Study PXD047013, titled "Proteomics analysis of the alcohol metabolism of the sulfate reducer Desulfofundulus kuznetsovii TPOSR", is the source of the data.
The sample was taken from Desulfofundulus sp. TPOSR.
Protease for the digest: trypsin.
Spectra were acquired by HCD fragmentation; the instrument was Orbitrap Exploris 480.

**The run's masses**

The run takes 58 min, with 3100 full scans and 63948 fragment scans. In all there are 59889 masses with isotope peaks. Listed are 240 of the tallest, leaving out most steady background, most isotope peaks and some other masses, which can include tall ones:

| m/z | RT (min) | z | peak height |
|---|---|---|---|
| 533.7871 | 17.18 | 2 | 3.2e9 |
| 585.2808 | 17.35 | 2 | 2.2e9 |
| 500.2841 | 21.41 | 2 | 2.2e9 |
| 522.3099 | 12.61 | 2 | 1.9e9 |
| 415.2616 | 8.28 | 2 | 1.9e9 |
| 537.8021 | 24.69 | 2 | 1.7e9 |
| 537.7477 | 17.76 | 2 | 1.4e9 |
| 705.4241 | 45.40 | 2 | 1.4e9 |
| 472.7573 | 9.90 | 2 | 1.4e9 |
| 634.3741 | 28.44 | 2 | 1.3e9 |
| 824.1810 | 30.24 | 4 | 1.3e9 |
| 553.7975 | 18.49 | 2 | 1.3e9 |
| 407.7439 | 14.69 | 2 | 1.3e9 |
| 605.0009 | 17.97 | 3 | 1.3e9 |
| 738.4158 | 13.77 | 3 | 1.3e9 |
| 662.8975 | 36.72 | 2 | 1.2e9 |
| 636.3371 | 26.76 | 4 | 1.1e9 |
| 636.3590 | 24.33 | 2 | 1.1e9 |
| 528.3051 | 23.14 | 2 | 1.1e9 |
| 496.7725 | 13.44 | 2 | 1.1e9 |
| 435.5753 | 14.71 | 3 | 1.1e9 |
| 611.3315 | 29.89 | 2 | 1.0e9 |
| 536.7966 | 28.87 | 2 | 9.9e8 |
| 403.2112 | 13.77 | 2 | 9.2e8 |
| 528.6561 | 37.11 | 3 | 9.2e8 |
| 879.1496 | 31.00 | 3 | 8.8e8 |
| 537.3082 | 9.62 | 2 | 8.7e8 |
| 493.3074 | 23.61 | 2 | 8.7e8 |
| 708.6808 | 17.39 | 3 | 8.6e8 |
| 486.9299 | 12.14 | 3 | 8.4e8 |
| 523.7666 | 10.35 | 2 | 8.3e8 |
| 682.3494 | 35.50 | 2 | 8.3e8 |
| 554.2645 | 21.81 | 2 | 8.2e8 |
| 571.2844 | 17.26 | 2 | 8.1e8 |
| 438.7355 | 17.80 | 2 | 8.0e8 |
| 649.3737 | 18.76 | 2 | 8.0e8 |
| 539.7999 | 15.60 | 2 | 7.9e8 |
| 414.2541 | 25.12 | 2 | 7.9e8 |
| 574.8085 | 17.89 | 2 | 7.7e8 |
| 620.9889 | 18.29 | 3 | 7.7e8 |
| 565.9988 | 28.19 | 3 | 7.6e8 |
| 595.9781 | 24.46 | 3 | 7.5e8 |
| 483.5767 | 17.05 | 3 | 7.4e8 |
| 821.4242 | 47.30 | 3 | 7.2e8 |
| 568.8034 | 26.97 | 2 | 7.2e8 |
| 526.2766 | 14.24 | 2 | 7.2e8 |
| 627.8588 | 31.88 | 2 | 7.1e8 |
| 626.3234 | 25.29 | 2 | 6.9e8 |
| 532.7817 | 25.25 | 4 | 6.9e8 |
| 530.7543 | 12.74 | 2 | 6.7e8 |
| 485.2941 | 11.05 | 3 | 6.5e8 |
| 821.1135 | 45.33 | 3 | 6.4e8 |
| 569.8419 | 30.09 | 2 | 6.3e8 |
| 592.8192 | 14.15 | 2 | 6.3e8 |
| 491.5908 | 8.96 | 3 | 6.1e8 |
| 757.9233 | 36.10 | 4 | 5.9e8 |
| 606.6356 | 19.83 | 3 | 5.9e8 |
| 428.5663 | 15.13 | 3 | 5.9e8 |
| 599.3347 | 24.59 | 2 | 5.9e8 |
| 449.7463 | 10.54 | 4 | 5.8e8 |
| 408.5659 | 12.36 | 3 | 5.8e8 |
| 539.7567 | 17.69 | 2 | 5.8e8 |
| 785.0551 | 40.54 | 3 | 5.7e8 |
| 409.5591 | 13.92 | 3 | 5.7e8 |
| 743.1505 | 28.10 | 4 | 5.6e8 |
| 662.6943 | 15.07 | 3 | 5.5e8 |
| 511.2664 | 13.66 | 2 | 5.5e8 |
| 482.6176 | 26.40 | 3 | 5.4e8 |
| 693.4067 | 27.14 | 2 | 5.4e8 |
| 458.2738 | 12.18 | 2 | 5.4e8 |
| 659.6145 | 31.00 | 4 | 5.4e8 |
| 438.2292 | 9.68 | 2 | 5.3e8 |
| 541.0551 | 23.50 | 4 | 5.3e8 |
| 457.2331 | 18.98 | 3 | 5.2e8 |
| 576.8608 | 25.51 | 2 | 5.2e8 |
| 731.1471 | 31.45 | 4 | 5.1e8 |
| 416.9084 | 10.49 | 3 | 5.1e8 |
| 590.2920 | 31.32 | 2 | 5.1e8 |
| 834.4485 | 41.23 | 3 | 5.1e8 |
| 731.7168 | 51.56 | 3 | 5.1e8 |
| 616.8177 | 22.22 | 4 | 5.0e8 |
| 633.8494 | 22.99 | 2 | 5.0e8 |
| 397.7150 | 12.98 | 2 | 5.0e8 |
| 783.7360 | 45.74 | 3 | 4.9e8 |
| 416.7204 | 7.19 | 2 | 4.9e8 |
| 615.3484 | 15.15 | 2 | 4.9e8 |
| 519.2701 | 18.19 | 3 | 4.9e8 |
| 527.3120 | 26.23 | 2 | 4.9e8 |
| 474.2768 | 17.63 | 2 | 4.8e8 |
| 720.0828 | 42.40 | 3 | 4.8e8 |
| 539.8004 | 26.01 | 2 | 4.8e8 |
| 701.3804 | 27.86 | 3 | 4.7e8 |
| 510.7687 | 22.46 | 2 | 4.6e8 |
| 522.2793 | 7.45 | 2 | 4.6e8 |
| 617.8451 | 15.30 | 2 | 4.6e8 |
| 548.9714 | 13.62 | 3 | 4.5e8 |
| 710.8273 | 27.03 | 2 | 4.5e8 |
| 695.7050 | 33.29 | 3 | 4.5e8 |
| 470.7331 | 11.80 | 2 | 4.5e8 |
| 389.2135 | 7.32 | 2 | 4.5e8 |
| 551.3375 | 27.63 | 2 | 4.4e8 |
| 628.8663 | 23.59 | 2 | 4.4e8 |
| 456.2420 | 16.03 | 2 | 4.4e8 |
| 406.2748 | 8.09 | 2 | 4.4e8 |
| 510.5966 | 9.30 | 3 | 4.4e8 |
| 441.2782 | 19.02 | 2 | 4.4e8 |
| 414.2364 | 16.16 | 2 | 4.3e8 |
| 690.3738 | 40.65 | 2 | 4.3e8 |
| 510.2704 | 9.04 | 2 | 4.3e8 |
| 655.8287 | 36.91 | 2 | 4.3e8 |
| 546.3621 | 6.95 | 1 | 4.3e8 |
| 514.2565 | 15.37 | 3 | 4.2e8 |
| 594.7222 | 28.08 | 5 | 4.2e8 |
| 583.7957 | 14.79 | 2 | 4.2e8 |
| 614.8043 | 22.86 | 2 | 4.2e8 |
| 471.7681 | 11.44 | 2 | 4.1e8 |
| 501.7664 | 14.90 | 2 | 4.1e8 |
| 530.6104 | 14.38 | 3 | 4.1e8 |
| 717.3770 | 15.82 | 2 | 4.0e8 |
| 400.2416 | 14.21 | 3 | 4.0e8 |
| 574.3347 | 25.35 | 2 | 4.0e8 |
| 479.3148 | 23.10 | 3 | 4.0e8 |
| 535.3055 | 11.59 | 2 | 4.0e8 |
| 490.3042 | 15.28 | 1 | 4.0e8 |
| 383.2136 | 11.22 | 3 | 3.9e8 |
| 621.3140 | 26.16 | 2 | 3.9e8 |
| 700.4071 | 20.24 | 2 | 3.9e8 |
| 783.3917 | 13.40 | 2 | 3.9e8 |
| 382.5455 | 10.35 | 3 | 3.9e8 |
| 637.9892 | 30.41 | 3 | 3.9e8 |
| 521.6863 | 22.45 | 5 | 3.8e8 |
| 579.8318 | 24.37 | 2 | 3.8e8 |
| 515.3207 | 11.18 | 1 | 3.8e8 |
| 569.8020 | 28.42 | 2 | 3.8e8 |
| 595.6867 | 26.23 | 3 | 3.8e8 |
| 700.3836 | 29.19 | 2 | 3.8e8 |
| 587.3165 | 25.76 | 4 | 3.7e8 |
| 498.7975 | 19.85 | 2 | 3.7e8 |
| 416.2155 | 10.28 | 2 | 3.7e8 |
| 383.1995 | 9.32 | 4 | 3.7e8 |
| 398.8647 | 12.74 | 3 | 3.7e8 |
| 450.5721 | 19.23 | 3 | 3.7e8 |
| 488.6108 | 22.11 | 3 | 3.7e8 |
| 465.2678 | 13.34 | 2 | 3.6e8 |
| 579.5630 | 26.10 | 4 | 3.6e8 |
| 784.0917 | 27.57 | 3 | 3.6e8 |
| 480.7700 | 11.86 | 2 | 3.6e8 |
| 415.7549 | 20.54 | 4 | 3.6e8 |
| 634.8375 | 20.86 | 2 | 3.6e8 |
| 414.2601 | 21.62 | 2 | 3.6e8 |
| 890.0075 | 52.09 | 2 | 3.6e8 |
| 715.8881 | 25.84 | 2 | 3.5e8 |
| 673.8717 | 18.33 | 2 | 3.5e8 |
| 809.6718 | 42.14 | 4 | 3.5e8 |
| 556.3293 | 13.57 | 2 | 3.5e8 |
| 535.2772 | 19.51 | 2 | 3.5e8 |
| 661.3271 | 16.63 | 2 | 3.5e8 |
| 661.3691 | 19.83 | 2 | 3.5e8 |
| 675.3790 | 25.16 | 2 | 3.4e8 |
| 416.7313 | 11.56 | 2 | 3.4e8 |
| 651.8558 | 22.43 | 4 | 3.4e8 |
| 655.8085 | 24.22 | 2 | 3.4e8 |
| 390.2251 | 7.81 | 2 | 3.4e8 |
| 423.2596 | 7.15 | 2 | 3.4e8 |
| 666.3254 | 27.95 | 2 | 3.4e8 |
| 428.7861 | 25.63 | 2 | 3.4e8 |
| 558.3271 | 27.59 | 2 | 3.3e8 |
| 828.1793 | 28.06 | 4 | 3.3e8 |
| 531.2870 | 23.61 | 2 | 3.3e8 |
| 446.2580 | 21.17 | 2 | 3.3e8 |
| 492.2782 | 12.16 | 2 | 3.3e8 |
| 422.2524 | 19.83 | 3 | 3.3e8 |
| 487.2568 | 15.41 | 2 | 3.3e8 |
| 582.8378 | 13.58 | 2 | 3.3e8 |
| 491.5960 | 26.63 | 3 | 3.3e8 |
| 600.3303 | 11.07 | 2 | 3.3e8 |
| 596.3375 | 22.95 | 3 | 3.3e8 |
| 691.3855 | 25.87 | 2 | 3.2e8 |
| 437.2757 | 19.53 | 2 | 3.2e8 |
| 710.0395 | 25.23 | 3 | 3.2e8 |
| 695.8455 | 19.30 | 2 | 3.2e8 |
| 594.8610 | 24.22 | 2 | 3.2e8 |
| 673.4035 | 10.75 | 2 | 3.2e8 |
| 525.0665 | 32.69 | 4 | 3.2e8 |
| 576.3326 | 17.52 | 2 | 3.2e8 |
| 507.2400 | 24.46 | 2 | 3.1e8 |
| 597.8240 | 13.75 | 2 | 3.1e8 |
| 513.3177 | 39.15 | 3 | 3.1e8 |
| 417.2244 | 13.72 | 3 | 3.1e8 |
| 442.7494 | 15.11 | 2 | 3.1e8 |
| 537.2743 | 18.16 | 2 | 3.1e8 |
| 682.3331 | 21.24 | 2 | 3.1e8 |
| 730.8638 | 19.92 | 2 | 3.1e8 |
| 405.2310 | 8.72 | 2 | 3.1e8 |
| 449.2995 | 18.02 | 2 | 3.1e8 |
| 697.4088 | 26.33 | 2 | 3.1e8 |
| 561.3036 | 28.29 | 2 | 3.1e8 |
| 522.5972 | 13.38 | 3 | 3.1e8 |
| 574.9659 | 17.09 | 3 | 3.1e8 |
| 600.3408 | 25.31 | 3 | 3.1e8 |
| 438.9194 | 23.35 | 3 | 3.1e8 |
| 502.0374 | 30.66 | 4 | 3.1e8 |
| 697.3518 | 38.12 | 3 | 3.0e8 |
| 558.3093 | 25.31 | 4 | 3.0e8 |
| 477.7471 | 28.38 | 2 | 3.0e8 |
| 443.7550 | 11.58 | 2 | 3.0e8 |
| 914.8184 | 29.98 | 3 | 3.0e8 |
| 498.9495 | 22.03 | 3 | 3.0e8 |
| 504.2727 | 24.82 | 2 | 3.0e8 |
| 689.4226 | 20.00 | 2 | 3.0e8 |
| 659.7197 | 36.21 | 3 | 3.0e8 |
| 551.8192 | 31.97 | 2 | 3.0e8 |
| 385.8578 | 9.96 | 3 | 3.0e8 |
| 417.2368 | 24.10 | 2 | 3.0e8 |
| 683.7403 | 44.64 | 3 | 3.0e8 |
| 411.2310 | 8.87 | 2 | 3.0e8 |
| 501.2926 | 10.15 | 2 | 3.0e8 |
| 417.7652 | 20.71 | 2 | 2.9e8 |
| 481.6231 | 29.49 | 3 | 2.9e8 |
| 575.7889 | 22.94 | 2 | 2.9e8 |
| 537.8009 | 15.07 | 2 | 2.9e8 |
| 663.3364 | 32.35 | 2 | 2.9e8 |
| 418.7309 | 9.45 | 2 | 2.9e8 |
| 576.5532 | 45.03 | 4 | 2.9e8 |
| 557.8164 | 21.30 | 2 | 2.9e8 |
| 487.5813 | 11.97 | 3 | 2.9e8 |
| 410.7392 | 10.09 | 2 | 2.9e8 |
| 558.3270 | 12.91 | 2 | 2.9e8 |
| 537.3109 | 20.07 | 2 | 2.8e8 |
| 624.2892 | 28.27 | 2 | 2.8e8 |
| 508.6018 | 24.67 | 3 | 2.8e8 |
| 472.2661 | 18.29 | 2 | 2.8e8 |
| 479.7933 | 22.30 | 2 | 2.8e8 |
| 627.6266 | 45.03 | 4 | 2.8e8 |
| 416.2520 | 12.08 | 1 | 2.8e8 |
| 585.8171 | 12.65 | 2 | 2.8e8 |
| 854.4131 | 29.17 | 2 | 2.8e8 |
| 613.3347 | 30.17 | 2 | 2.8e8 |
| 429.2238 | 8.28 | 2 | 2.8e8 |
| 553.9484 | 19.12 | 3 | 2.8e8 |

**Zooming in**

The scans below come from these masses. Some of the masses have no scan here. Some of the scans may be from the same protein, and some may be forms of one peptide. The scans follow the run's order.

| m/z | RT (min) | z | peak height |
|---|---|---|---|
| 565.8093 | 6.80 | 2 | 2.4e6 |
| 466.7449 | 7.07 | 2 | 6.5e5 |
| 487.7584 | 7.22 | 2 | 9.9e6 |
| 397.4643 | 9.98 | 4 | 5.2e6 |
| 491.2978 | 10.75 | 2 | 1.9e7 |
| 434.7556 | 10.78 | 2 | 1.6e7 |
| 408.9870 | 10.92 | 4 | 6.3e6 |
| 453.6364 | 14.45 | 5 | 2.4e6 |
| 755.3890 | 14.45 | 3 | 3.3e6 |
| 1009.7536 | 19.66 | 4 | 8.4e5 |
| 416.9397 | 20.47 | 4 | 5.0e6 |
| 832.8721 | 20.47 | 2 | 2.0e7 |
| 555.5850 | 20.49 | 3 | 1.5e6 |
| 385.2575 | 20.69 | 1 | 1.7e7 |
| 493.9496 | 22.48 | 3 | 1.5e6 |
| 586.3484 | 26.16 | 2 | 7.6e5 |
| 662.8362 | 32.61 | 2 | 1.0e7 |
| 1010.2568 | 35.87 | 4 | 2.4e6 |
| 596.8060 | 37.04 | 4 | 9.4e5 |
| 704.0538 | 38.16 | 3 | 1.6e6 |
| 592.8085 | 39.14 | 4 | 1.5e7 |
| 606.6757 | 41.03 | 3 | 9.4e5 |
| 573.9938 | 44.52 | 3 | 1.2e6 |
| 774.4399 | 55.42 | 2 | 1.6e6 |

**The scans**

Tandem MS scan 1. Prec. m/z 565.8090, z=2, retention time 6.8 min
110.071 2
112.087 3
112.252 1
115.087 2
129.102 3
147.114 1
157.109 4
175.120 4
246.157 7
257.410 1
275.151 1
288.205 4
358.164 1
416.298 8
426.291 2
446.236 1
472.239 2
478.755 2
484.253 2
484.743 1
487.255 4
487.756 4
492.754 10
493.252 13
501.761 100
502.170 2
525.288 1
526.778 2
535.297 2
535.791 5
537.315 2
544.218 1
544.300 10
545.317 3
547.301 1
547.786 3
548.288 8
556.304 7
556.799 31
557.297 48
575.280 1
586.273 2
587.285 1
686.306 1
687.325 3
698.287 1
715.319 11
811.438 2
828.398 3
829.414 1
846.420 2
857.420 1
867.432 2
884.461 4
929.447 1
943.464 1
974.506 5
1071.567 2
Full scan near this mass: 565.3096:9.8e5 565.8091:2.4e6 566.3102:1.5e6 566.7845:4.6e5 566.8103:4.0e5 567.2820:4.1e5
Identified fragments: 147.114 -> y1 +K | 416.298 -> y3 +LR | 811.438 -> y6 +HEE | 974.506 -> y7 +Y | 487.756 -> y7²⁺ | 586.273 -> b4 | 715.319 -> b5 +E | 358.164 -> b5²⁺ | 828.398 -> b6 +L | 492.754 -> b7²⁺ +R | 129.102 -> y1-H2O | 478.755 -> y7-H2O²⁺ | 698.287 -> b5-NH3 | 687.325 -> a5 | 556.799 -> parent-H2O²⁺ | 557.297 -> parent-NH3²⁺ | 110.071 -> immonium H | 112.087 -> immonium R-NH3
Best candidate: RYHEELRK
Estimated probability: 99%
From: Succinate dehydrogenase / fumarate reductase flavoprotein subunit (SAMN02745219_03089, A0A1M6L904, Desulfofundulus thermosubterraneus)

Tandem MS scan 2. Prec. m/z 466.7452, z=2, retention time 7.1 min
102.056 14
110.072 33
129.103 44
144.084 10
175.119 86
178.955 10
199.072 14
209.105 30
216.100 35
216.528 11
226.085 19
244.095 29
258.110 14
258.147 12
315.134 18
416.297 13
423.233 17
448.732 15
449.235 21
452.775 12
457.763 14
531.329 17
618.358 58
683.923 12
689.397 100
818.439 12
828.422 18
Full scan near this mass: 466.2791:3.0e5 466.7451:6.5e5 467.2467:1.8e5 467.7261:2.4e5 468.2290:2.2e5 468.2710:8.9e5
Identified fragments: none made
Best candidate: no reliable match

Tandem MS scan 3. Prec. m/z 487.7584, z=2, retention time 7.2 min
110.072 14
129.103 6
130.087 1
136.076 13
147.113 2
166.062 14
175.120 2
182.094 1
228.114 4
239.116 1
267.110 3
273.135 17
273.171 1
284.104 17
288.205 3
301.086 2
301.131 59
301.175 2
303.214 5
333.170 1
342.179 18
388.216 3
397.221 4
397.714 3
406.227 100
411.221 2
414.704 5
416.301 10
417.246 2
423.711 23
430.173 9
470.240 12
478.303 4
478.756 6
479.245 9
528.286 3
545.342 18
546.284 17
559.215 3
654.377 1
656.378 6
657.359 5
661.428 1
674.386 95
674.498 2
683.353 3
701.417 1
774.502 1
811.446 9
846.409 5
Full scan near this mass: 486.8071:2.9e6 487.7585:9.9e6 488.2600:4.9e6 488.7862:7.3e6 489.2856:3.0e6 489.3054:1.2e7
Against scan 1, the neutral mass is about 156.10 Da lighter. The peaks in common include scan 1's y1, y3 and y6. Moved by the same mass, divided by the ion's charge: that scan's b4 to 430.173 (b3 here), b5 to 559.215 (b4 here), b7²⁺ to 414.704 (b6²⁺ here).
Identified fragments: 147.113 -> y1 +K | 303.214 -> y2 +R | 416.301 -> y3 +L | 545.342 -> y4 +E | 273.171 -> y4²⁺ | 674.386 -> y5 +E | 811.446 -> y6 +H | 406.227 -> y6²⁺ | 301.131 -> b2 +YH | 430.173 -> b3 +E | 559.215 -> b4 +E | 414.704 -> b6²⁺ +LR | 129.103 -> y1-H2O | 130.087 -> y1-NH3 | 656.378 -> y5-H2O | 657.359 -> y5-NH3 | 397.221 -> y6-H2O²⁺ | 397.714 -> y6-NH3²⁺ | 273.135 -> a2 | 478.756 -> parent-H2O²⁺ | 479.245 -> parent-NH3²⁺ | 239.116 -> internal HE-CO | 267.110 -> internal HE | 110.072 -> immonium H | 136.076 -> immonium Y
Best candidate: YHEELRK
Estimated probability: 99%
From: Succinate dehydrogenase / fumarate reductase flavoprotein subunit (SAMN02745219_03089, A0A1M6L904, Desulfofundulus thermosubterraneus)

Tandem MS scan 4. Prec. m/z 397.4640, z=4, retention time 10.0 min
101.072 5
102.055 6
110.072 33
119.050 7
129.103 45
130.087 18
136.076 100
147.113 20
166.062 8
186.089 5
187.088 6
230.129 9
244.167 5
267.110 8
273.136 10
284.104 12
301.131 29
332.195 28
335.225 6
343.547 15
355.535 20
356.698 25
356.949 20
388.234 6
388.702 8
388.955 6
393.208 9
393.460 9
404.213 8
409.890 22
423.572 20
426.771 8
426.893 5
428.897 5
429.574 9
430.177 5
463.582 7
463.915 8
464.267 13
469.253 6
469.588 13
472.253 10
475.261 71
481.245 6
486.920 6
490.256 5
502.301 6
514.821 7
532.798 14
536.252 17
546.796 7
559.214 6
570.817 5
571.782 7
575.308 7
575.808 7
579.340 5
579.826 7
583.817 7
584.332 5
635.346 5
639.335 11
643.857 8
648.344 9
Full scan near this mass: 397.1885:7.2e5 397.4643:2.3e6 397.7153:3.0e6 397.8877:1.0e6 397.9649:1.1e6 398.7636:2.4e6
Compared with scan 3, this peptide measures about 612.32 Da heavier. Recurring here: that scan's b2, b3, b4 and y1. Moved by the same mass, divided by the ion's charge: scan 3's y4²⁺ to 579.340 (y10²⁺ here).
Identified fragments: 147.113 -> y1 +K | 332.195 -> y3 +GQ | 502.301 -> y5 +GL | 514.821 -> y9²⁺ | 343.547 -> y9³⁺ | 579.340 -> y10²⁺ +E | 643.857 -> y11²⁺ +E | 429.574 -> y11³⁺ | 475.261 -> y12³⁺ +H | 356.698 -> y12⁴⁺ | 301.131 -> b2 +YH | 430.177 -> b3 +E | 559.214 -> b4 +E | 571.782 -> b9²⁺ | 129.103 -> y1-H2O | 130.087 -> y1-NH3 | 570.817 -> y10-NH3²⁺ | 635.346 -> y11-NH3²⁺ | 273.136 -> a2 | 393.208 -> parent-NH3⁴⁺ | 186.089 -> internal GQ | 267.110 -> internal HE | 101.072 -> immonium Q | 102.055 -> immonium E | 110.072 -> immonium H | 136.076 -> immonium Y | 356.949 -> y12⁴⁺ isotope | 393.460 -> parent-NH3⁴⁺ isotope
Best candidate: YHEELRKEGLGQK
Estimated probability: 99%
From: Succinate dehydrogenase / fumarate reductase flavoprotein subunit (SAMN02745219_03089, A0A1M6L904, Desulfofundulus thermosubterraneus)

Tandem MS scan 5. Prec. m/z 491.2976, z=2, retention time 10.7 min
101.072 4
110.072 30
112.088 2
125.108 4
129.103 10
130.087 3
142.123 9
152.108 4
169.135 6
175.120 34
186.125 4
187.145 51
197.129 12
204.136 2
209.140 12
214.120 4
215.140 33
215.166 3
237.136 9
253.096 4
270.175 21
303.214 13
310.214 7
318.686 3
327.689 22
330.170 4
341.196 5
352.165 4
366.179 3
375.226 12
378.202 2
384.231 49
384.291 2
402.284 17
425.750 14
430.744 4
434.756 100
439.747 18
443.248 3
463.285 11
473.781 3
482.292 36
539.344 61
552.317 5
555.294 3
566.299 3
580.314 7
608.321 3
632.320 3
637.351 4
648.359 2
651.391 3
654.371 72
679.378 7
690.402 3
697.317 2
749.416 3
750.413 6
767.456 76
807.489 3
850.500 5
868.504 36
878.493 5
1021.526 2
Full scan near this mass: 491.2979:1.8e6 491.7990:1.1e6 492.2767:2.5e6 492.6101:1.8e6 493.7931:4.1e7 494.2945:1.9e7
Identified fragments: 175.120 -> y1 +R | 303.214 -> y2 +K | 402.284 -> y3 +V | 539.344 -> y4 +H | 270.175 -> y4²⁺ | 654.371 -> y5 +D | 327.689 -> y5²⁺ | 767.456 -> y6 +L | 384.231 -> y6²⁺ | 868.504 -> y7 +T | 434.756 -> y7²⁺ | 215.140 -> b2 +LT | 443.248 -> b4 +LD | 580.314 -> b5 +H | 679.378 -> b6 +V | 318.686 -> y5-H2O²⁺ | 375.226 -> y6-H2O²⁺ | 850.500 -> y7-H2O | 425.750 -> y7-H2O²⁺ | 197.129 -> b2-H2O | 310.214 -> b3-H2O | 187.145 -> a2 | 552.317 -> a5 | 482.292 -> parent-H2O²⁺ | 209.140 -> internal HV-CO | 237.136 -> internal HV | 253.096 -> internal DH | 330.170 -> internal TLD | 352.165 -> internal DHV | 366.179 -> internal LDH | 110.072 -> immonium H | 112.088 -> immonium R-NH3
Best candidate: LTLDHVKR
Estimated probability: 99%
From: Succinate dehydrogenase / fumarate reductase flavoprotein subunit (SAMN02745219_03089, A0A1M6L904, Desulfofundulus thermosubterraneus)

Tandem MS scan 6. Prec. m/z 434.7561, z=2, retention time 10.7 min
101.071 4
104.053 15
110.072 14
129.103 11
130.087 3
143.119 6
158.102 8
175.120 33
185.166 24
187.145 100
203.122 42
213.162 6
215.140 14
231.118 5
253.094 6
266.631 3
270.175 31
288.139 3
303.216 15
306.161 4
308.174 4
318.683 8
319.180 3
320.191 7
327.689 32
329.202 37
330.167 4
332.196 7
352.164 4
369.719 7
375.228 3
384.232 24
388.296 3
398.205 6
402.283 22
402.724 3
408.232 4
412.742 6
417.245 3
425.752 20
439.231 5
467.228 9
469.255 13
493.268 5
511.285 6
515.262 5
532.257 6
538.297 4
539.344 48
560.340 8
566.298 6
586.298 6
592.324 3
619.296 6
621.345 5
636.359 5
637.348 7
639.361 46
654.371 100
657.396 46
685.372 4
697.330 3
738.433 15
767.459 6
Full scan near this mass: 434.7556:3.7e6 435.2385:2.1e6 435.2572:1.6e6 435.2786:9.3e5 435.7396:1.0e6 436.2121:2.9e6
Against scan 5, the neutral mass is about 113.08 Da lighter. The peaks in common include that scan's y2, y3, y4, y4²⁺, y5, y5²⁺, y6 and y6²⁺. Moved by the same mass: that scan's b4 to 330.167 (b3 here), b5 to 467.228 (b4 here), b6 to 566.298 (b5 here).
Identified fragments: 175.120 -> y1 +R | 303.216 -> y2 +K | 402.283 -> y3 +V | 539.344 -> y4 +H | 270.175 -> y4²⁺ | 654.371 -> y5 +D | 327.689 -> y5²⁺ | 767.459 -> y6 +L | 384.232 -> y6²⁺ | 215.140 -> b2 +TL | 330.167 -> b3 +D | 467.228 -> b4 +H | 566.298 -> b5 +V | 636.359 -> y5-H2O | 637.348 -> y5-NH3 | 318.683 -> y5-H2O²⁺ | 319.180 -> y5-NH3²⁺ | 375.228 -> y6-H2O²⁺ | 187.145 -> a2 | 439.231 -> a4 | 425.752 -> parent-H2O²⁺ | 253.094 -> internal DH | 352.164 -> internal DHV | 110.072 -> immonium H
Best candidate: TLDHVKR
Estimated probability: 99%
From: Succinate dehydrogenase / fumarate reductase flavoprotein subunit (SAMN02745219_03089, A0A1M6L904, Desulfofundulus thermosubterraneus)

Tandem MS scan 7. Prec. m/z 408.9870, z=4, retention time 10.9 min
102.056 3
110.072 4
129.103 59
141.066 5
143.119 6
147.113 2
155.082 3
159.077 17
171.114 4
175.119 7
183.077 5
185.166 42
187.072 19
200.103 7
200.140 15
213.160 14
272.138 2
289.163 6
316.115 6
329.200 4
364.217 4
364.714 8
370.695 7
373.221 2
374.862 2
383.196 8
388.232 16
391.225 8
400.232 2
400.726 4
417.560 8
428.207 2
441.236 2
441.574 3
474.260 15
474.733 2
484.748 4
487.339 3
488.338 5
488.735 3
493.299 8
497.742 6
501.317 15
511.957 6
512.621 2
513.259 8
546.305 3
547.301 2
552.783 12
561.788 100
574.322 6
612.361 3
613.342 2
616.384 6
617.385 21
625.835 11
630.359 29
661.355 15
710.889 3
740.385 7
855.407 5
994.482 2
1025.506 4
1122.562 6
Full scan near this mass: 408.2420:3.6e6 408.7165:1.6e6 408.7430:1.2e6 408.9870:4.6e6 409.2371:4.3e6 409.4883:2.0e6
Identified fragments: 147.113 -> y1 +K | 546.305 -> y5 | 740.385 -> y7 +GH | 370.695 -> y7²⁺ | 855.407 -> y8 +D | 428.207 -> y8²⁺ | 484.748 -> y9²⁺ +L | 1025.506 -> y10 +G | 513.259 -> y10²⁺ | 1122.562 -> y11 +P | 561.788 -> y11²⁺ | 374.862 -> y11³⁺ | 625.835 -> y12²⁺ +K | 417.560 -> y12³⁺ | 661.355 -> y13²⁺ +A | 441.236 -> y13³⁺ | 710.889 -> y14²⁺ +V | 474.260 -> y14³⁺ | 511.957 -> y15³⁺ +L | 213.160 -> b2 +VL | 129.103 -> y1-H2O | 200.140 -> y2-H2O | 552.783 -> y11-H2O²⁺ | 185.166 -> a2 | 143.119 -> internal VA-CO | 155.082 -> internal PG | 171.114 -> internal VA | 272.138 -> internal DR | 383.196 -> internal PGLD | 110.072 -> immonium H | 441.574 -> y13³⁺ isotope
Best candidate: VLVAKPGLDGHDRGAK
Estimated probability: 99%
From: Methylmalonyl-CoA mutase, C-terminal domain (SAMN02745219_00419, A0A1M6BJQ0, Desulfofundulus thermosubterraneus)

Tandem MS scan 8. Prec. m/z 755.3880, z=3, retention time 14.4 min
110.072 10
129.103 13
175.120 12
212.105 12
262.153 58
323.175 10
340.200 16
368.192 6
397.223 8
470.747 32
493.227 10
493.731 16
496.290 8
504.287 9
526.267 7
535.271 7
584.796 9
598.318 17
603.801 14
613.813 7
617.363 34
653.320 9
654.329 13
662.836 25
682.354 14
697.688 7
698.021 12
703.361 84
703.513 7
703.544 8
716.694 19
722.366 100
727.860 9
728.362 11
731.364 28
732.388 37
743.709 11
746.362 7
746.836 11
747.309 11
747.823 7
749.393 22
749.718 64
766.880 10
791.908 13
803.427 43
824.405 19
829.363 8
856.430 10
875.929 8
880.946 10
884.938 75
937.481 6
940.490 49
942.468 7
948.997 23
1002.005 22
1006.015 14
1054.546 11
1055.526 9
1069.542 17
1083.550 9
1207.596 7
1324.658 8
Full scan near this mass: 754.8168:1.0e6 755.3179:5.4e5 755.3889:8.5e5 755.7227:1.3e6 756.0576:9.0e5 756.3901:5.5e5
Identified fragments: 175.120 -> y1 +R | 262.153 -> y2 +S | 504.287 -> y4 +LE | 617.363 -> y5 +L | 732.388 -> y6 +D | 803.427 -> y7 +A | 940.490 -> y8 +H | 470.747 -> y8²⁺ | 1069.542 -> y9 +E | 535.271 -> y9²⁺ | 603.801 -> y10²⁺ +H | 654.329 -> y11²⁺ +T | 727.860 -> y12²⁺ +F | 791.908 -> y13²⁺ +K | 856.430 -> y14²⁺ +E | 884.938 -> y15²⁺ +G | 948.997 -> y16²⁺ +K | 1006.015 -> y17²⁺ +N | 1054.546 -> y18²⁺ +P | 703.361 -> y18³⁺ | 368.192 -> b4 | 496.290 -> b5 +K | 682.354 -> b7 +GE | 598.318 -> b11²⁺ | 1324.658 -> b12 +E | 662.836 -> b12²⁺ | 731.364 -> b13²⁺ +H | 766.880 -> b14²⁺ +A | 824.405 -> b15²⁺ +D | 880.946 -> b16²⁺ +L | 937.481 -> b17²⁺ +L | 1002.005 -> b18²⁺ +E | 526.267 -> y9-H2O²⁺ | 875.929 -> y15-H2O²⁺ | 397.223 -> b8-NH3²⁺ | 722.366 -> b13-H2O²⁺ | 129.103 -> a2 | 340.200 -> a4 | 749.393 -> parent-H2O³⁺ | 749.718 -> parent-NH3³⁺ | 212.105 -> internal PN | 110.072 -> immonium H | 728.362 -> y12²⁺ isotope
Best candidate: VGPNKGEKFTHEHADLLESR
Estimated probability: 99%
From: Succinate dehydrogenase / fumarate reductase flavoprotein subunit (SAMN02745219_03089, A0A1M6L904, Desulfofundulus thermosubterraneus)

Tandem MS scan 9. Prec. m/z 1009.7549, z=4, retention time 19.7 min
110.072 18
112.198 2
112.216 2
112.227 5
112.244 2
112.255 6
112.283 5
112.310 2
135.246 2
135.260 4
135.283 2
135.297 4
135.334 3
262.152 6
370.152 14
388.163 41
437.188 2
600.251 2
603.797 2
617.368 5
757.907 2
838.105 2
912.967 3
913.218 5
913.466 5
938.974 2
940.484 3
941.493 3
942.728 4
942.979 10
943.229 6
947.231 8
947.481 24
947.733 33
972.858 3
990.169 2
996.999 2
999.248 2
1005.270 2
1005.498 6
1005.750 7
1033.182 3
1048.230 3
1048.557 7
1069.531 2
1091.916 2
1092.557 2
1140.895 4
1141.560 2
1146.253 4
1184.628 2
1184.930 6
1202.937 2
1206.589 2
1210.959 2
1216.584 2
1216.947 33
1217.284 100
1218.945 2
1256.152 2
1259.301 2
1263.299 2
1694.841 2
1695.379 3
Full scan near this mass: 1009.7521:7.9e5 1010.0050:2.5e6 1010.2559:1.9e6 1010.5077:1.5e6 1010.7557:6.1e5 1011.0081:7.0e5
Relative to scan 8, the neutral mass is about 1771.85 Da heavier. Recurring here: scan 8's y2, y5, y8, y9 and y10²⁺.
Identified fragments: 262.152 -> y2 +SR | 617.368 -> y5 +LLE | 940.484 -> y8 +HAD | 1069.531 -> y9 +E | 1206.589 -> y10 +H | 603.797 -> y10²⁺ | 972.858 -> y26³⁺ | 1048.230 -> y28³⁺ +PE | 1091.916 -> y29³⁺ +M | 1146.253 -> y30³⁺ +Y | 1216.947 -> y32³⁺ +PD | 912.967 -> y32⁴⁺ | 947.231 -> y33⁴⁺ +H | 388.163 -> b3 +SYH | 600.251 -> b5 +PD | 1694.841 -> y14-NH3 | 996.999 -> y17-H2O²⁺ | 370.152 -> b3-H2O | 1005.498 -> parent-NH3⁴⁺ | 110.072 -> immonium H | 913.218 -> y32⁴⁺ isotope | 913.466 -> y32⁴⁺ 2nd isotope | 941.493 -> y8 isotope | 947.481 -> y33⁴⁺ isotope | 947.733 -> y33⁴⁺ 2nd isotope | 1005.750 -> parent-NH3⁴⁺ isotope | 1048.557 -> y28³⁺ isotope | 1217.284 -> y32³⁺ isotope
Best candidate: SYHPDYMPEATRPVKVGPNKGEKFTHEHADLLESR
Estimated probability: 90%
From: Succinate dehydrogenase / fumarate reductase flavoprotein subunit (SAMN02745219_03089, A0A1M6L904, Desulfofundulus thermosubterraneus)

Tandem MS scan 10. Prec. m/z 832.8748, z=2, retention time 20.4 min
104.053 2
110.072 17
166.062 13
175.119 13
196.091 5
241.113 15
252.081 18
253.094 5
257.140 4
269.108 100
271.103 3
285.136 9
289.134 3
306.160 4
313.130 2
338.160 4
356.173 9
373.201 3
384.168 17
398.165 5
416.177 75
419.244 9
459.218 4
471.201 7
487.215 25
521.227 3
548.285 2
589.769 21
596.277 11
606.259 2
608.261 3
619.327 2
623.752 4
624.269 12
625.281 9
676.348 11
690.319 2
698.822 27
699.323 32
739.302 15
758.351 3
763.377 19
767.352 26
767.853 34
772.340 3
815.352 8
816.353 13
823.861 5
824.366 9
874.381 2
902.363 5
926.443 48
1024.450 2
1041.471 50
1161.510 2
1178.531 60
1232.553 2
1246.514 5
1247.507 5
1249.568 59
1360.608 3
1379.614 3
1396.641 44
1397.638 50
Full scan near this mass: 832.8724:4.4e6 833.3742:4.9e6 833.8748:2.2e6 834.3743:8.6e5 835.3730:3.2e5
Identified fragments: 175.119 -> y1 +R | 306.160 -> y2 +M | 419.244 -> y3 +I | 548.285 -> y4 +E | 619.327 -> y5 +A | 676.348 -> y6 +G | 763.377 -> y7 +S | 926.443 -> y8 +Y | 1041.471 -> y9 +D | 1178.531 -> y10 +H | 589.769 -> y10²⁺ | 1249.568 -> y11 +A | 625.281 -> y11²⁺ | 1396.641 -> y12 +F | 698.822 -> y12²⁺ | 767.352 -> y13²⁺ +H | 269.108 -> b2 +MH | 416.177 -> b3 +F | 487.215 -> b4 +A | 624.269 -> b5 +H | 739.302 -> b6 +D | 902.363 -> b7 +Y | 623.752 -> b11²⁺ | 289.134 -> y2-NH3 | 1024.450 -> y9-NH3 | 1161.510 -> y10-NH3 | 1379.614 -> y12-NH3 | 758.351 -> y13-H2O²⁺ | 398.165 -> b3-H2O | 606.259 -> b5-H2O | 241.113 -> a2 | 459.218 -> a4 | 596.277 -> a5 | 823.861 -> parent-H2O²⁺ | 824.366 -> parent-NH3²⁺ | 253.094 -> internal HD | 257.140 -> internal HF-CO | 285.136 -> internal HF | 356.173 -> internal HFA | 471.201 -> internal FAHD | 104.053 -> immonium M | 110.072 -> immonium H | 699.323 -> y12²⁺ isotope | 767.853 -> y13²⁺ isotope | 1397.638 -> y12 isotope
Best candidate: MHFAHDYSGAEIMR
Estimated probability: 99%
From: Succinate dehydrogenase / fumarate reductase flavoprotein subunit (SAMN02745219_03089, A0A1M6L904, Desulfofundulus thermosubterraneus)

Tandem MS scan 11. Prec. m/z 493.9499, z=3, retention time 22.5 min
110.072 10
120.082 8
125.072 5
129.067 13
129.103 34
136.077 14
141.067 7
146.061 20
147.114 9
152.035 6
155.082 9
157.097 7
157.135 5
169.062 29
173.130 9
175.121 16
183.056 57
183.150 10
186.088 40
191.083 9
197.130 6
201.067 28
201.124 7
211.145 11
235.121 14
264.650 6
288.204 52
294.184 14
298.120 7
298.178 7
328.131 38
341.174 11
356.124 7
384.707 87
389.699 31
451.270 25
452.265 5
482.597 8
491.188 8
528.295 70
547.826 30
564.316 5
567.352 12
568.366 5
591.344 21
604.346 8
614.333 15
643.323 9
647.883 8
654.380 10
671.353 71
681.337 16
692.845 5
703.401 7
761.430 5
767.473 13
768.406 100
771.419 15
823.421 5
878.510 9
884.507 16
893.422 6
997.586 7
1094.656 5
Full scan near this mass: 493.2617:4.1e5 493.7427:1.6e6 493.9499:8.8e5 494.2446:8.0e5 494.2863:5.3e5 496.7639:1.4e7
Identified fragments: 147.114 -> y1 +K | 294.184 -> y2 +F | 528.295 -> y4 +PH | 264.650 -> y4²⁺ | 643.323 -> y5 +D | 771.419 -> y6 +K | 884.507 -> y7 +L | 997.586 -> y8 +L | 1094.656 -> y9 +P | 547.826 -> y9²⁺ | 591.344 -> y10²⁺ +S | 647.883 -> y11²⁺ +L | 186.088 -> b2 +GQ | 129.103 -> y1-H2O | 703.401 -> y12-NH3²⁺ | 169.062 -> b2-NH3 | 298.178 -> internal LSP | 567.352 -> internal PLLKD | 110.072 -> immonium H | 120.082 -> immonium F
Best candidate: GQLSPLLKDPHFK
Estimated probability: 99%
From: Uncharacterized conserved protein, DUF39 family (SAMN02745219_02792, A0A1M6K6F4, Desulfofundulus thermosubterraneus)

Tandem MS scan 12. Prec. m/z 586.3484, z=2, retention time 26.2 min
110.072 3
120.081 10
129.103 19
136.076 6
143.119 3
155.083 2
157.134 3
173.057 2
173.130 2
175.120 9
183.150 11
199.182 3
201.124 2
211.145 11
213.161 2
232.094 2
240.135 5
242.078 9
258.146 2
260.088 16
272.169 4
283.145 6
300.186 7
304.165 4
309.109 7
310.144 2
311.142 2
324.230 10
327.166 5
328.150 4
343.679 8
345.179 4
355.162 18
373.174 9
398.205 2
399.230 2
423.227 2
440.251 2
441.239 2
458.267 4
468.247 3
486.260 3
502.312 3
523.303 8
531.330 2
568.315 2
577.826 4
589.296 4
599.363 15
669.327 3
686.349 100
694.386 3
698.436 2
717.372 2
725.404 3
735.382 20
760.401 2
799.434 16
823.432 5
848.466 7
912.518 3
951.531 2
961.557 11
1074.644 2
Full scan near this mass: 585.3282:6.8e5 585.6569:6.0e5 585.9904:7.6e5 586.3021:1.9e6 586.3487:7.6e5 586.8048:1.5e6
Identified fragments: 523.303 -> y4 | 735.382 -> y6 +PD | 848.466 -> y7 +L | 961.557 -> y8 +L | 1074.644 -> y9 +I | 211.145 -> b2 +PI | 324.230 -> b3 +L | 129.103 -> y1-H2O | 717.372 -> y6-H2O | 951.531 -> b8-NH3 | 183.150 -> a2 | 577.826 -> parent-NH3²⁺ | 136.076 -> immonium Y
Best candidate: PILLPDYRGK
Estimated probability: 99%
From: Succinate dehydrogenase / fumarate reductase flavoprotein subunit (SAMN02745219_03089, A0A1M6L904, Desulfofundulus thermosubterraneus)

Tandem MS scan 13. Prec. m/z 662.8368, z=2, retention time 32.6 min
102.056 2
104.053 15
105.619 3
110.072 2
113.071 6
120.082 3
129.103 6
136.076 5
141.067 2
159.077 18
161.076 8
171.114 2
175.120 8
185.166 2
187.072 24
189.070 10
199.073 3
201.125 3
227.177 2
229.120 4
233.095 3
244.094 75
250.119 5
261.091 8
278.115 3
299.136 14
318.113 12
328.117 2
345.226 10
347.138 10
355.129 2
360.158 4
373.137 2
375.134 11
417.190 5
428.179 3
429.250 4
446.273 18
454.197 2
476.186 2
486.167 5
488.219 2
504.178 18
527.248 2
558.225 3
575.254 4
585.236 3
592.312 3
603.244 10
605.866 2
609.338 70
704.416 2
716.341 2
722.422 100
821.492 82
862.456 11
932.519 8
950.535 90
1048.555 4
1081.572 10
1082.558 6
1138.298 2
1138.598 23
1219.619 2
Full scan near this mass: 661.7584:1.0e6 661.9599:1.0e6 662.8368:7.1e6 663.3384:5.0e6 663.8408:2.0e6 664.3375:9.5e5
Identified fragments: 175.120 -> y1 +R | 345.226 -> y3 +GL | 446.273 -> y4 +T | 609.338 -> y5 +Y | 722.422 -> y6 +I | 821.492 -> y7 +V | 950.535 -> y8 +E | 1081.572 -> y9 +M | 1138.598 -> y10 +G | 187.072 -> b2 +DA | 244.094 -> b3 +G | 375.134 -> b4 +M | 504.178 -> b5 +E | 603.244 -> b6 +V | 429.250 -> y4-NH3 | 592.312 -> y5-NH3 | 704.416 -> y6-H2O | 932.519 -> y8-H2O | 486.167 -> b5-H2O | 585.236 -> b6-H2O | 159.077 -> a2 | 347.138 -> a4 | 476.186 -> a5 | 575.254 -> a6 | 161.076 -> internal GM-CO | 171.114 -> internal GL | 189.070 -> internal GM | 201.125 -> internal EV-CO | 229.120 -> internal EV | 233.095 -> internal ME-CO | 261.091 -> internal ME | 318.113 -> internal GME | 360.158 -> internal MEV | 102.056 -> immonium E | 104.053 -> immonium M | 136.076 -> immonium Y
Best candidate: DAGMEVIYTGLR
Estimated probability: 99%
From: Methylmalonyl-CoA mutase, C-terminal domain (SAMN02745219_00419, A0A1M6BJQ0, Desulfofundulus thermosubterraneus)

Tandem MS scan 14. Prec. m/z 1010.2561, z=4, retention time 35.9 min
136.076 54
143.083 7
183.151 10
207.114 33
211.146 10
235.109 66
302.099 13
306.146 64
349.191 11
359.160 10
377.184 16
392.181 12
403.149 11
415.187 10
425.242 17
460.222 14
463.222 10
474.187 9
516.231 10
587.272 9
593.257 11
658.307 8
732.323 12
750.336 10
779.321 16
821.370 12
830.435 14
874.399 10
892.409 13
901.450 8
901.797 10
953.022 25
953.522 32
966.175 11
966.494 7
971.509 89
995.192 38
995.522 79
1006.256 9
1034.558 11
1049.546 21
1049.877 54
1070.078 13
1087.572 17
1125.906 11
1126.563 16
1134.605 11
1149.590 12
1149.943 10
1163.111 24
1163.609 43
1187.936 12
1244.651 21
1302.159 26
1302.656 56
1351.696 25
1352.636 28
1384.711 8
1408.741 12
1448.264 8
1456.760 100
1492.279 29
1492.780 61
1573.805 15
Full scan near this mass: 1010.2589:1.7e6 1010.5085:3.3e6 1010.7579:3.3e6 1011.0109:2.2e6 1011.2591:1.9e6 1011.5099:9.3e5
Identified fragments: 971.509 -> y8 | 953.022 -> y17²⁺ | 1034.558 -> y18²⁺ +Y | 1070.078 -> y19²⁺ +A | 1134.605 -> y20²⁺ +E | 1163.111 -> y21²⁺ +G | 1244.651 -> y22²⁺ +Y | 1302.159 -> y23²⁺ +D | 1351.696 -> y24²⁺ +V | 901.450 -> y24³⁺ | 1456.760 -> y26²⁺ +PI | 1492.279 -> y27²⁺ +A | 995.192 -> y27³⁺ | 1573.805 -> y28²⁺ +Y | 1049.546 -> y28³⁺ | 235.109 -> b2 +YA | 306.146 -> b3 +A | 377.184 -> b4 +A | 593.257 -> b6 +TD | 779.321 -> b8 +AD | 892.409 -> b9 +L | 953.522 -> y8-H2O | 1448.264 -> y26-NH3²⁺ | 460.222 -> b5-H2O | 874.399 -> b9-H2O | 207.114 -> a2 | 349.191 -> a4 | 143.083 -> internal AA | 183.151 -> internal PI-CO | 211.146 -> internal PI | 302.099 -> internal DAD | 359.160 -> internal AATD | 392.181 -> internal DLY | 403.149 -> internal TDAD | 415.187 -> internal DADL | 425.242 -> internal PIVD | 463.222 -> internal ADLY | 136.076 -> immonium Y | 995.522 -> y27³⁺ isotope | 1049.877 -> y28³⁺ isotope | 1163.609 -> y21²⁺ isotope | 1302.656 -> y23²⁺ isotope | 1492.780 -> y27²⁺ isotope
Best candidate: YAAATDADLYAPIVDYGEAYPNRKPGNLGYVSYAQLK
Estimated probability: 90%
From: Uncharacterized conserved protein, DUF39 family (SAMN02745219_02792, A0A1M6K6F4, Desulfofundulus thermosubterraneus)

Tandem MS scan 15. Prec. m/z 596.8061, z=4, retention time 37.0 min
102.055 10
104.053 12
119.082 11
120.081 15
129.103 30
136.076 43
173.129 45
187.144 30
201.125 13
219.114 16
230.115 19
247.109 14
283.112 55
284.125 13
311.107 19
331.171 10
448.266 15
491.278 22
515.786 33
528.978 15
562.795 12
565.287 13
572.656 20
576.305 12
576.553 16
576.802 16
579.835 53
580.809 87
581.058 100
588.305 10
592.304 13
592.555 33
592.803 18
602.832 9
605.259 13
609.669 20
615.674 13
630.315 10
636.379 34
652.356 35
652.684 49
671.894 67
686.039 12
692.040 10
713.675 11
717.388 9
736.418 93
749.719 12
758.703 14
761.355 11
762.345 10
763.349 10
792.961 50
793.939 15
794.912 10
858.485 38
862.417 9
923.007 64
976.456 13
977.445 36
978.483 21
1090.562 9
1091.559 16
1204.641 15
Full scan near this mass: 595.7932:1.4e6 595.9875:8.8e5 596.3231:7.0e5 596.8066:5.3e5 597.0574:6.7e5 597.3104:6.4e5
Identified fragments: 515.786 -> y8²⁺ | 579.835 -> y9²⁺ +K | 636.379 -> y10²⁺ +I | 671.894 -> y11²⁺ +A | 448.266 -> y11³⁺ | 736.418 -> y12²⁺ +E | 491.278 -> y12³⁺ | 792.961 -> y13²⁺ +L | 528.978 -> y13³⁺ | 858.485 -> y14²⁺ +M | 572.656 -> y14³⁺ | 923.007 -> y15²⁺ +E | 615.674 -> y15³⁺ | 692.040 -> y17³⁺ +TQ | 311.107 -> b2 +M(ox)Y | 247.109 -> b2-CH4SO | 605.259 -> b5-CH4SO | 283.112 -> a2 | 580.809 -> parent-CH4SO⁴⁺ | 592.304 -> parent-H2O⁴⁺ | 592.555 -> parent-NH3⁴⁺ | 230.115 -> internal TQ | 102.055 -> immonium E | 104.053 -> immonium M | 136.076 -> immonium Y | 581.058 -> parent-CH4SO⁴⁺ isotope | 592.803 -> parent-NH3⁴⁺ isotope
Best candidate: M(ox)YTQEMLEAIKLVEQTRER
Estimated probability: 99%
From: Succinate dehydrogenase / fumarate reductase flavoprotein subunit (SAMN02745219_03089, A0A1M6L904, Desulfofundulus thermosubterraneus)

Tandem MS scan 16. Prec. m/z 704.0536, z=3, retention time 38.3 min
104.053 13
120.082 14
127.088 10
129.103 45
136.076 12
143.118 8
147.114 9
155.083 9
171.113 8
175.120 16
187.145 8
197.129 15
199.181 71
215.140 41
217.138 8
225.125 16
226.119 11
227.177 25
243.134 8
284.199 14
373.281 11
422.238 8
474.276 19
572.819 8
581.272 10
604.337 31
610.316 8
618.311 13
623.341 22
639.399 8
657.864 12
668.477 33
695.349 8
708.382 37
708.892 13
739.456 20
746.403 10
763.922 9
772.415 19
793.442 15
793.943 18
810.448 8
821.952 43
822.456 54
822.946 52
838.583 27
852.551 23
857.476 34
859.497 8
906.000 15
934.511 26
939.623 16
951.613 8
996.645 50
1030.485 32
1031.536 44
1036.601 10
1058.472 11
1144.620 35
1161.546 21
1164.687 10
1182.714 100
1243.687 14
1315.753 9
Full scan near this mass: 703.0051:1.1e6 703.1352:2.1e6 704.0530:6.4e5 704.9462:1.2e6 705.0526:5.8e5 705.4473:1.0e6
Identified fragments: 175.120 -> y1 +R | 618.311 -> y5 | 746.403 -> y6 +K | 859.497 -> y7 +L | 1031.536 -> y9 +GD | 1144.620 -> y10 +I | 572.819 -> y10²⁺ | 1243.687 -> y11 +V | 657.864 -> y12²⁺ +A | 793.442 -> y15²⁺ +GTL | 821.952 -> y16²⁺ +G | 857.476 -> y17²⁺ +A | 906.000 -> y18²⁺ +P | 604.337 -> y18³⁺ | 934.511 -> y19²⁺ +G | 623.341 -> y19³⁺ | 243.134 -> b2 +EL | 225.125 -> b2-H2O | 215.140 -> a2 | 226.119 -> internal GPA | 284.199 -> internal LAV | 104.053 -> immonium M | 793.943 -> y15²⁺ isotope | 822.456 -> y16²⁺ isotope
Best candidate: ELGPAGGTLAVIGDLKQMSPR
Estimated probability: 99%
From: Uncharacterized conserved protein, DUF39 family (SAMN02745219_02792, A0A1M6K6F4, Desulfofundulus thermosubterraneus)

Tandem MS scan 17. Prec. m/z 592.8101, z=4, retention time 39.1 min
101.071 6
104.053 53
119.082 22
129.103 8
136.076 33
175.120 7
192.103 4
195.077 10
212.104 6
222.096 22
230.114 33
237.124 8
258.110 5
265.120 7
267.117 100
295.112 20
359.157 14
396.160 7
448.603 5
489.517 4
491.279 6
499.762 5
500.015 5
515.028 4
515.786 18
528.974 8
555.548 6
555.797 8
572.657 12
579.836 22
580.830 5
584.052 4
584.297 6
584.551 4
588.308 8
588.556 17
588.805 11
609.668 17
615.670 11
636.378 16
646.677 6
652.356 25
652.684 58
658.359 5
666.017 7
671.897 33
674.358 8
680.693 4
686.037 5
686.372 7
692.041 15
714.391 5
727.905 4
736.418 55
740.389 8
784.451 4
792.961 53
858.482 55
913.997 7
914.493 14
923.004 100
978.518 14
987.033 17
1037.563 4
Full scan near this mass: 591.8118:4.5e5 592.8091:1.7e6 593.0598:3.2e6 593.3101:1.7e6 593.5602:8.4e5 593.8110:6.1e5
Against scan 15, this peptide measures about 15.98 Da lighter. Recurring here: scan 15's y12³⁺, y13²⁺, y13³⁺, y14²⁺, y14³⁺, y15²⁺, y15³⁺ and y17³⁺.
Identified fragments: 175.120 -> y1 +R | 515.786 -> y8²⁺ | 579.836 -> y9²⁺ +K | 636.378 -> y10²⁺ +I | 671.897 -> y11²⁺ +A | 736.418 -> y12²⁺ +E | 491.279 -> y12³⁺ | 792.961 -> y13²⁺ +L | 528.974 -> y13³⁺ | 858.482 -> y14²⁺ +M | 572.657 -> y14³⁺ | 923.004 -> y15²⁺ +E | 615.670 -> y15³⁺ | 987.033 -> y16²⁺ +Q | 658.359 -> y16³⁺ | 1037.563 -> y17²⁺ +T | 692.041 -> y17³⁺ | 295.112 -> b2 +MY | 396.160 -> b3 +T | 727.905 -> y12-NH3²⁺ | 784.451 -> y13-NH3²⁺ | 913.997 -> y15-H2O²⁺ | 914.493 -> y15-NH3²⁺ | 978.518 -> y16-NH3²⁺ | 267.117 -> a2 | 588.308 -> parent-H2O⁴⁺ | 588.556 -> parent-NH3⁴⁺ | 212.104 -> internal TQ-H2O | 230.114 -> internal TQ | 237.124 -> internal YT-CO | 258.110 -> internal QE | 265.120 -> internal YT | 359.157 -> internal TQE | 101.071 -> immonium Q | 104.053 -> immonium M | 136.076 -> immonium Y | 588.805 -> parent-NH3⁴⁺ isotope
Best candidate: MYTQEMLEAIKLVEQTRER
Estimated probability: 99%
From: Succinate dehydrogenase / fumarate reductase flavoprotein subunit (SAMN02745219_03089, A0A1M6L904, Desulfofundulus thermosubterraneus)

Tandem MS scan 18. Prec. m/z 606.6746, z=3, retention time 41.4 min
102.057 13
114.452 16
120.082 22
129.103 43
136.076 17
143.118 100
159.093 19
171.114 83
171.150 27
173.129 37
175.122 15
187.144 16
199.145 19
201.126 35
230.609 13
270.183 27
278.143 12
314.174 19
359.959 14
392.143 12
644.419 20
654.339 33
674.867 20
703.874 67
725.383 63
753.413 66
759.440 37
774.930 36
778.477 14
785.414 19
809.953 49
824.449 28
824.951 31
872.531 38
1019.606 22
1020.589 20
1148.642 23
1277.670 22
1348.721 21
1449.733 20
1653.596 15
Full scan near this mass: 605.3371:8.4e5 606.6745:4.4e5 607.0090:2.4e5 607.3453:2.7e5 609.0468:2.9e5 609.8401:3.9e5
Identified fragments: 644.419 -> y5 | 759.440 -> y6 +D | 872.531 -> y7 +I | 1019.606 -> y8 +F | 1148.642 -> y9 +E | 1277.670 -> y10 +E | 1348.721 -> y11 +A | 674.867 -> y11²⁺ | 1449.733 -> y12 +T | 725.383 -> y12²⁺ | 774.930 -> y13²⁺ +V | 824.449 -> y14²⁺ +V | 171.114 -> b2 +AV | 270.183 -> b3 +V | 129.103 -> y1-H2O | 143.118 -> a2 | 171.150 -> internal VV-CO | 173.129 -> internal VT-CO | 199.145 -> internal VV | 201.126 -> internal VT | 102.057 -> immonium E | 120.082 -> immonium F | 824.951 -> y14²⁺ isotope
Best candidate: AVVVTAEEFIDIVREK
Estimated probability: 99%
From: Uncharacterized conserved protein, DUF39 family (SAMN02745219_02792, A0A1M6K6F4, Desulfofundulus thermosubterraneus)

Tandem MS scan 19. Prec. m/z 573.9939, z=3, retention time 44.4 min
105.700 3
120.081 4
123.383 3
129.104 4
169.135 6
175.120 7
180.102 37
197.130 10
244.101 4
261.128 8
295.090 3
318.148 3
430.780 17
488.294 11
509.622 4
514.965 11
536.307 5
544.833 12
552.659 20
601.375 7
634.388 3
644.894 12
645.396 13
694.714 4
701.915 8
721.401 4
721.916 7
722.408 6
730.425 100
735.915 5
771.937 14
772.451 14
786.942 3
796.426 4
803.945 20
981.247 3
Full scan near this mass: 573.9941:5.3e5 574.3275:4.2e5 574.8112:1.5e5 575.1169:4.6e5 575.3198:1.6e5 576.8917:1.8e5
Identified fragments: 175.120 -> y1 +R | 634.388 -> y5 | 430.780 -> y7²⁺ +II | 488.294 -> y8²⁺ +D | 544.833 -> y9²⁺ +L | 601.375 -> y10²⁺ +L | 644.894 -> y11²⁺ +S | 701.915 -> y12²⁺ +N | 730.425 -> y13²⁺ +G | 803.945 -> y14²⁺ +M(ox) | 261.128 -> b2 +LM(ox) | 318.148 -> b3 +G | 721.916 -> y13-NH3²⁺ | 197.130 -> b2-CH4SO | 796.426 -> b8-CH4SO | 552.659 -> parent-CH4SO³⁺ | 120.081 -> immonium F | 645.396 -> y11²⁺ isotope
Best candidate: LM(ox)GNSLLDIIVFGRR
Estimated probability: 99%
From: Succinate dehydrogenase / fumarate reductase flavoprotein subunit (SAMN02745219_03089, A0A1M6L904, Desulfofundulus thermosubterraneus)

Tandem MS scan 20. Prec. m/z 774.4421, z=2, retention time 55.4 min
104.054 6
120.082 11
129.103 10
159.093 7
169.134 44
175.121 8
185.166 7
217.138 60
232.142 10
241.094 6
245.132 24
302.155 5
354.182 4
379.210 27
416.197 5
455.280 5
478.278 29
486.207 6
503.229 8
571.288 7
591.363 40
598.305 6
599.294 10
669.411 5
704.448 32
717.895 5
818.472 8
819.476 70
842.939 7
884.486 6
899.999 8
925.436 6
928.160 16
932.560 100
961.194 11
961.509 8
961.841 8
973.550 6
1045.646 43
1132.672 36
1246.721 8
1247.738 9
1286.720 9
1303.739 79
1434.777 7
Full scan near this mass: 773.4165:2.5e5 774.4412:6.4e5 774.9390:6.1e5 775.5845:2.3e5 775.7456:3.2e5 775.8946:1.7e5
Identified fragments: 175.121 -> y1 +R | 232.142 -> y2 +G | 379.210 -> y3 +F | 478.278 -> y4 +V | 591.363 -> y5 +I | 704.448 -> y6 +I | 819.476 -> y7 +D | 932.560 -> y8 +L | 1045.646 -> y9 +L | 1132.672 -> y10 +S | 1246.721 -> y11 +N | 1303.739 -> y12 +G | 1434.777 -> y13 +M | 717.895 -> y13²⁺ | 245.132 -> b2 +LM | 302.155 -> b3 +G | 416.197 -> b4 +N | 503.229 -> b5 +S | 1286.720 -> y12-NH3 | 486.207 -> b5-NH3 | 598.305 -> b6-H2O | 599.294 -> b6-NH3 | 217.138 -> a2 | 104.054 -> immonium M | 120.082 -> immonium F
Best candidate: LMGNSLLDIIVFGR
Estimated probability: 90%
From: Succinate dehydrogenase / fumarate reductase flavoprotein subunit (SAMN02745219_03089, A0A1M6L904, Desulfofundulus thermosubterraneus)

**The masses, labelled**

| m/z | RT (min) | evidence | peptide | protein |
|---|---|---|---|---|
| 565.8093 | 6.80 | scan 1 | RYHEELRK | Succinate dehydrogenase / fumarate reductase flavoprotein subunit (A0A1M6L904) |
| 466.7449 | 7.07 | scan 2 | unassigned | - |
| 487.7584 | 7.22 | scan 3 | YHEELRK | Succinate dehydrogenase / fumarate reductase flavoprotein subunit (A0A1M6L904) |
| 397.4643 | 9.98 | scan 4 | YHEELRKEGLGQK | Succinate dehydrogenase / fumarate reductase flavoprotein subunit (A0A1M6L904) |
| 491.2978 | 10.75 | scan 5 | LTLDHVKR | Succinate dehydrogenase / fumarate reductase flavoprotein subunit (A0A1M6L904) |
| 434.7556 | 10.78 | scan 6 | TLDHVKR | Succinate dehydrogenase / fumarate reductase flavoprotein subunit (A0A1M6L904) |
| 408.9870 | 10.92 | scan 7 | VLVAKPGLDGHDRGAK | Methylmalonyl-CoA mutase, C-terminal domain (A0A1M6BJQ0) |
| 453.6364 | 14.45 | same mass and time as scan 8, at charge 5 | VGPNKGEKFTHEHADLLESR | Succinate dehydrogenase / fumarate reductase flavoprotein subunit (A0A1M6L904) |
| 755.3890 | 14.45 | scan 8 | VGPNKGEKFTHEHADLLESR | Succinate dehydrogenase / fumarate reductase flavoprotein subunit (A0A1M6L904) |
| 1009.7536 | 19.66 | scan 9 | SYHPDYMPEATRPVKVGPNKGEKFTHEHADLLESR | Succinate dehydrogenase / fumarate reductase flavoprotein subunit (A0A1M6L904) |
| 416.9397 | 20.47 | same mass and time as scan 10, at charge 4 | MHFAHDYSGAEIMR | Succinate dehydrogenase / fumarate reductase flavoprotein subunit (A0A1M6L904) |
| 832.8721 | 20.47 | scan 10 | MHFAHDYSGAEIMR | Succinate dehydrogenase / fumarate reductase flavoprotein subunit (A0A1M6L904) |
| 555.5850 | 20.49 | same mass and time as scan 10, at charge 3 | MHFAHDYSGAEIMR | Succinate dehydrogenase / fumarate reductase flavoprotein subunit (A0A1M6L904) |
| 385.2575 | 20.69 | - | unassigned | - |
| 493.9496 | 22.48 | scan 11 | GQLSPLLKDPHFK | Uncharacterized conserved protein, DUF39 family (A0A1M6K6F4) |
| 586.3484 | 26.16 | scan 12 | PILLPDYRGK | Succinate dehydrogenase / fumarate reductase flavoprotein subunit (A0A1M6L904) |
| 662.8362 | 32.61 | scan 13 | DAGMEVIYTGLR | Methylmalonyl-CoA mutase, C-terminal domain (A0A1M6BJQ0) |
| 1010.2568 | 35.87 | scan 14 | YAAATDADLYAPIVDYGEAYPNRKPGNLGYVSYAQLK | Uncharacterized conserved protein, DUF39 family (A0A1M6K6F4) |
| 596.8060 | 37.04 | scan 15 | M(ox)YTQEMLEAIKLVEQTRER | Succinate dehydrogenase / fumarate reductase flavoprotein subunit (A0A1M6L904) |
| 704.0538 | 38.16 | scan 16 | ELGPAGGTLAVIGDLKQMSPR | Uncharacterized conserved protein, DUF39 family (A0A1M6K6F4) |
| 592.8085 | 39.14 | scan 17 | MYTQEMLEAIKLVEQTRER | Succinate dehydrogenase / fumarate reductase flavoprotein subunit (A0A1M6L904) |
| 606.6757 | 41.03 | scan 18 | AVVVTAEEFIDIVREK | Uncharacterized conserved protein, DUF39 family (A0A1M6K6F4) |
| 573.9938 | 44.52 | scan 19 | LM(ox)GNSLLDIIVFGRR | Succinate dehydrogenase / fumarate reductase flavoprotein subunit (A0A1M6L904) |
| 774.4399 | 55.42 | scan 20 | LMGNSLLDIIVFGR | Succinate dehydrogenase / fumarate reductase flavoprotein subunit (A0A1M6L904) |

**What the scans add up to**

- Scans 1, 3, 4, 5, 6, 8, 9, 10, 12, 15, 17, 19 and 20: 12 peptides of Succinate dehydrogenase / fumarate reductase flavoprotein subunit (SAMN02745219_03089, A0A1M6L904, Desulfofundulus thermosubterraneus). These scans cover residues 1-19, 39-73, 207-220, 467-481, 498-518 and 521-530 of its 533 residues.
- Scans 7 and 13: 2 peptides of Methylmalonyl-CoA mutase, C-terminal domain (SAMN02745219_00419, A0A1M6BJQ0, Desulfofundulus thermosubterraneus). These scans cover residues 8-23 and 31-42 of its 141 residues.
- Scans 11, 14, 16 and 18: 4 peptides of Uncharacterized conserved protein, DUF39 family (SAMN02745219_02792, A0A1M6K6F4, Desulfofundulus thermosubterraneus). These scans cover residues 18-33, 200-212, 248-268 and 300-336 of its 397 residues.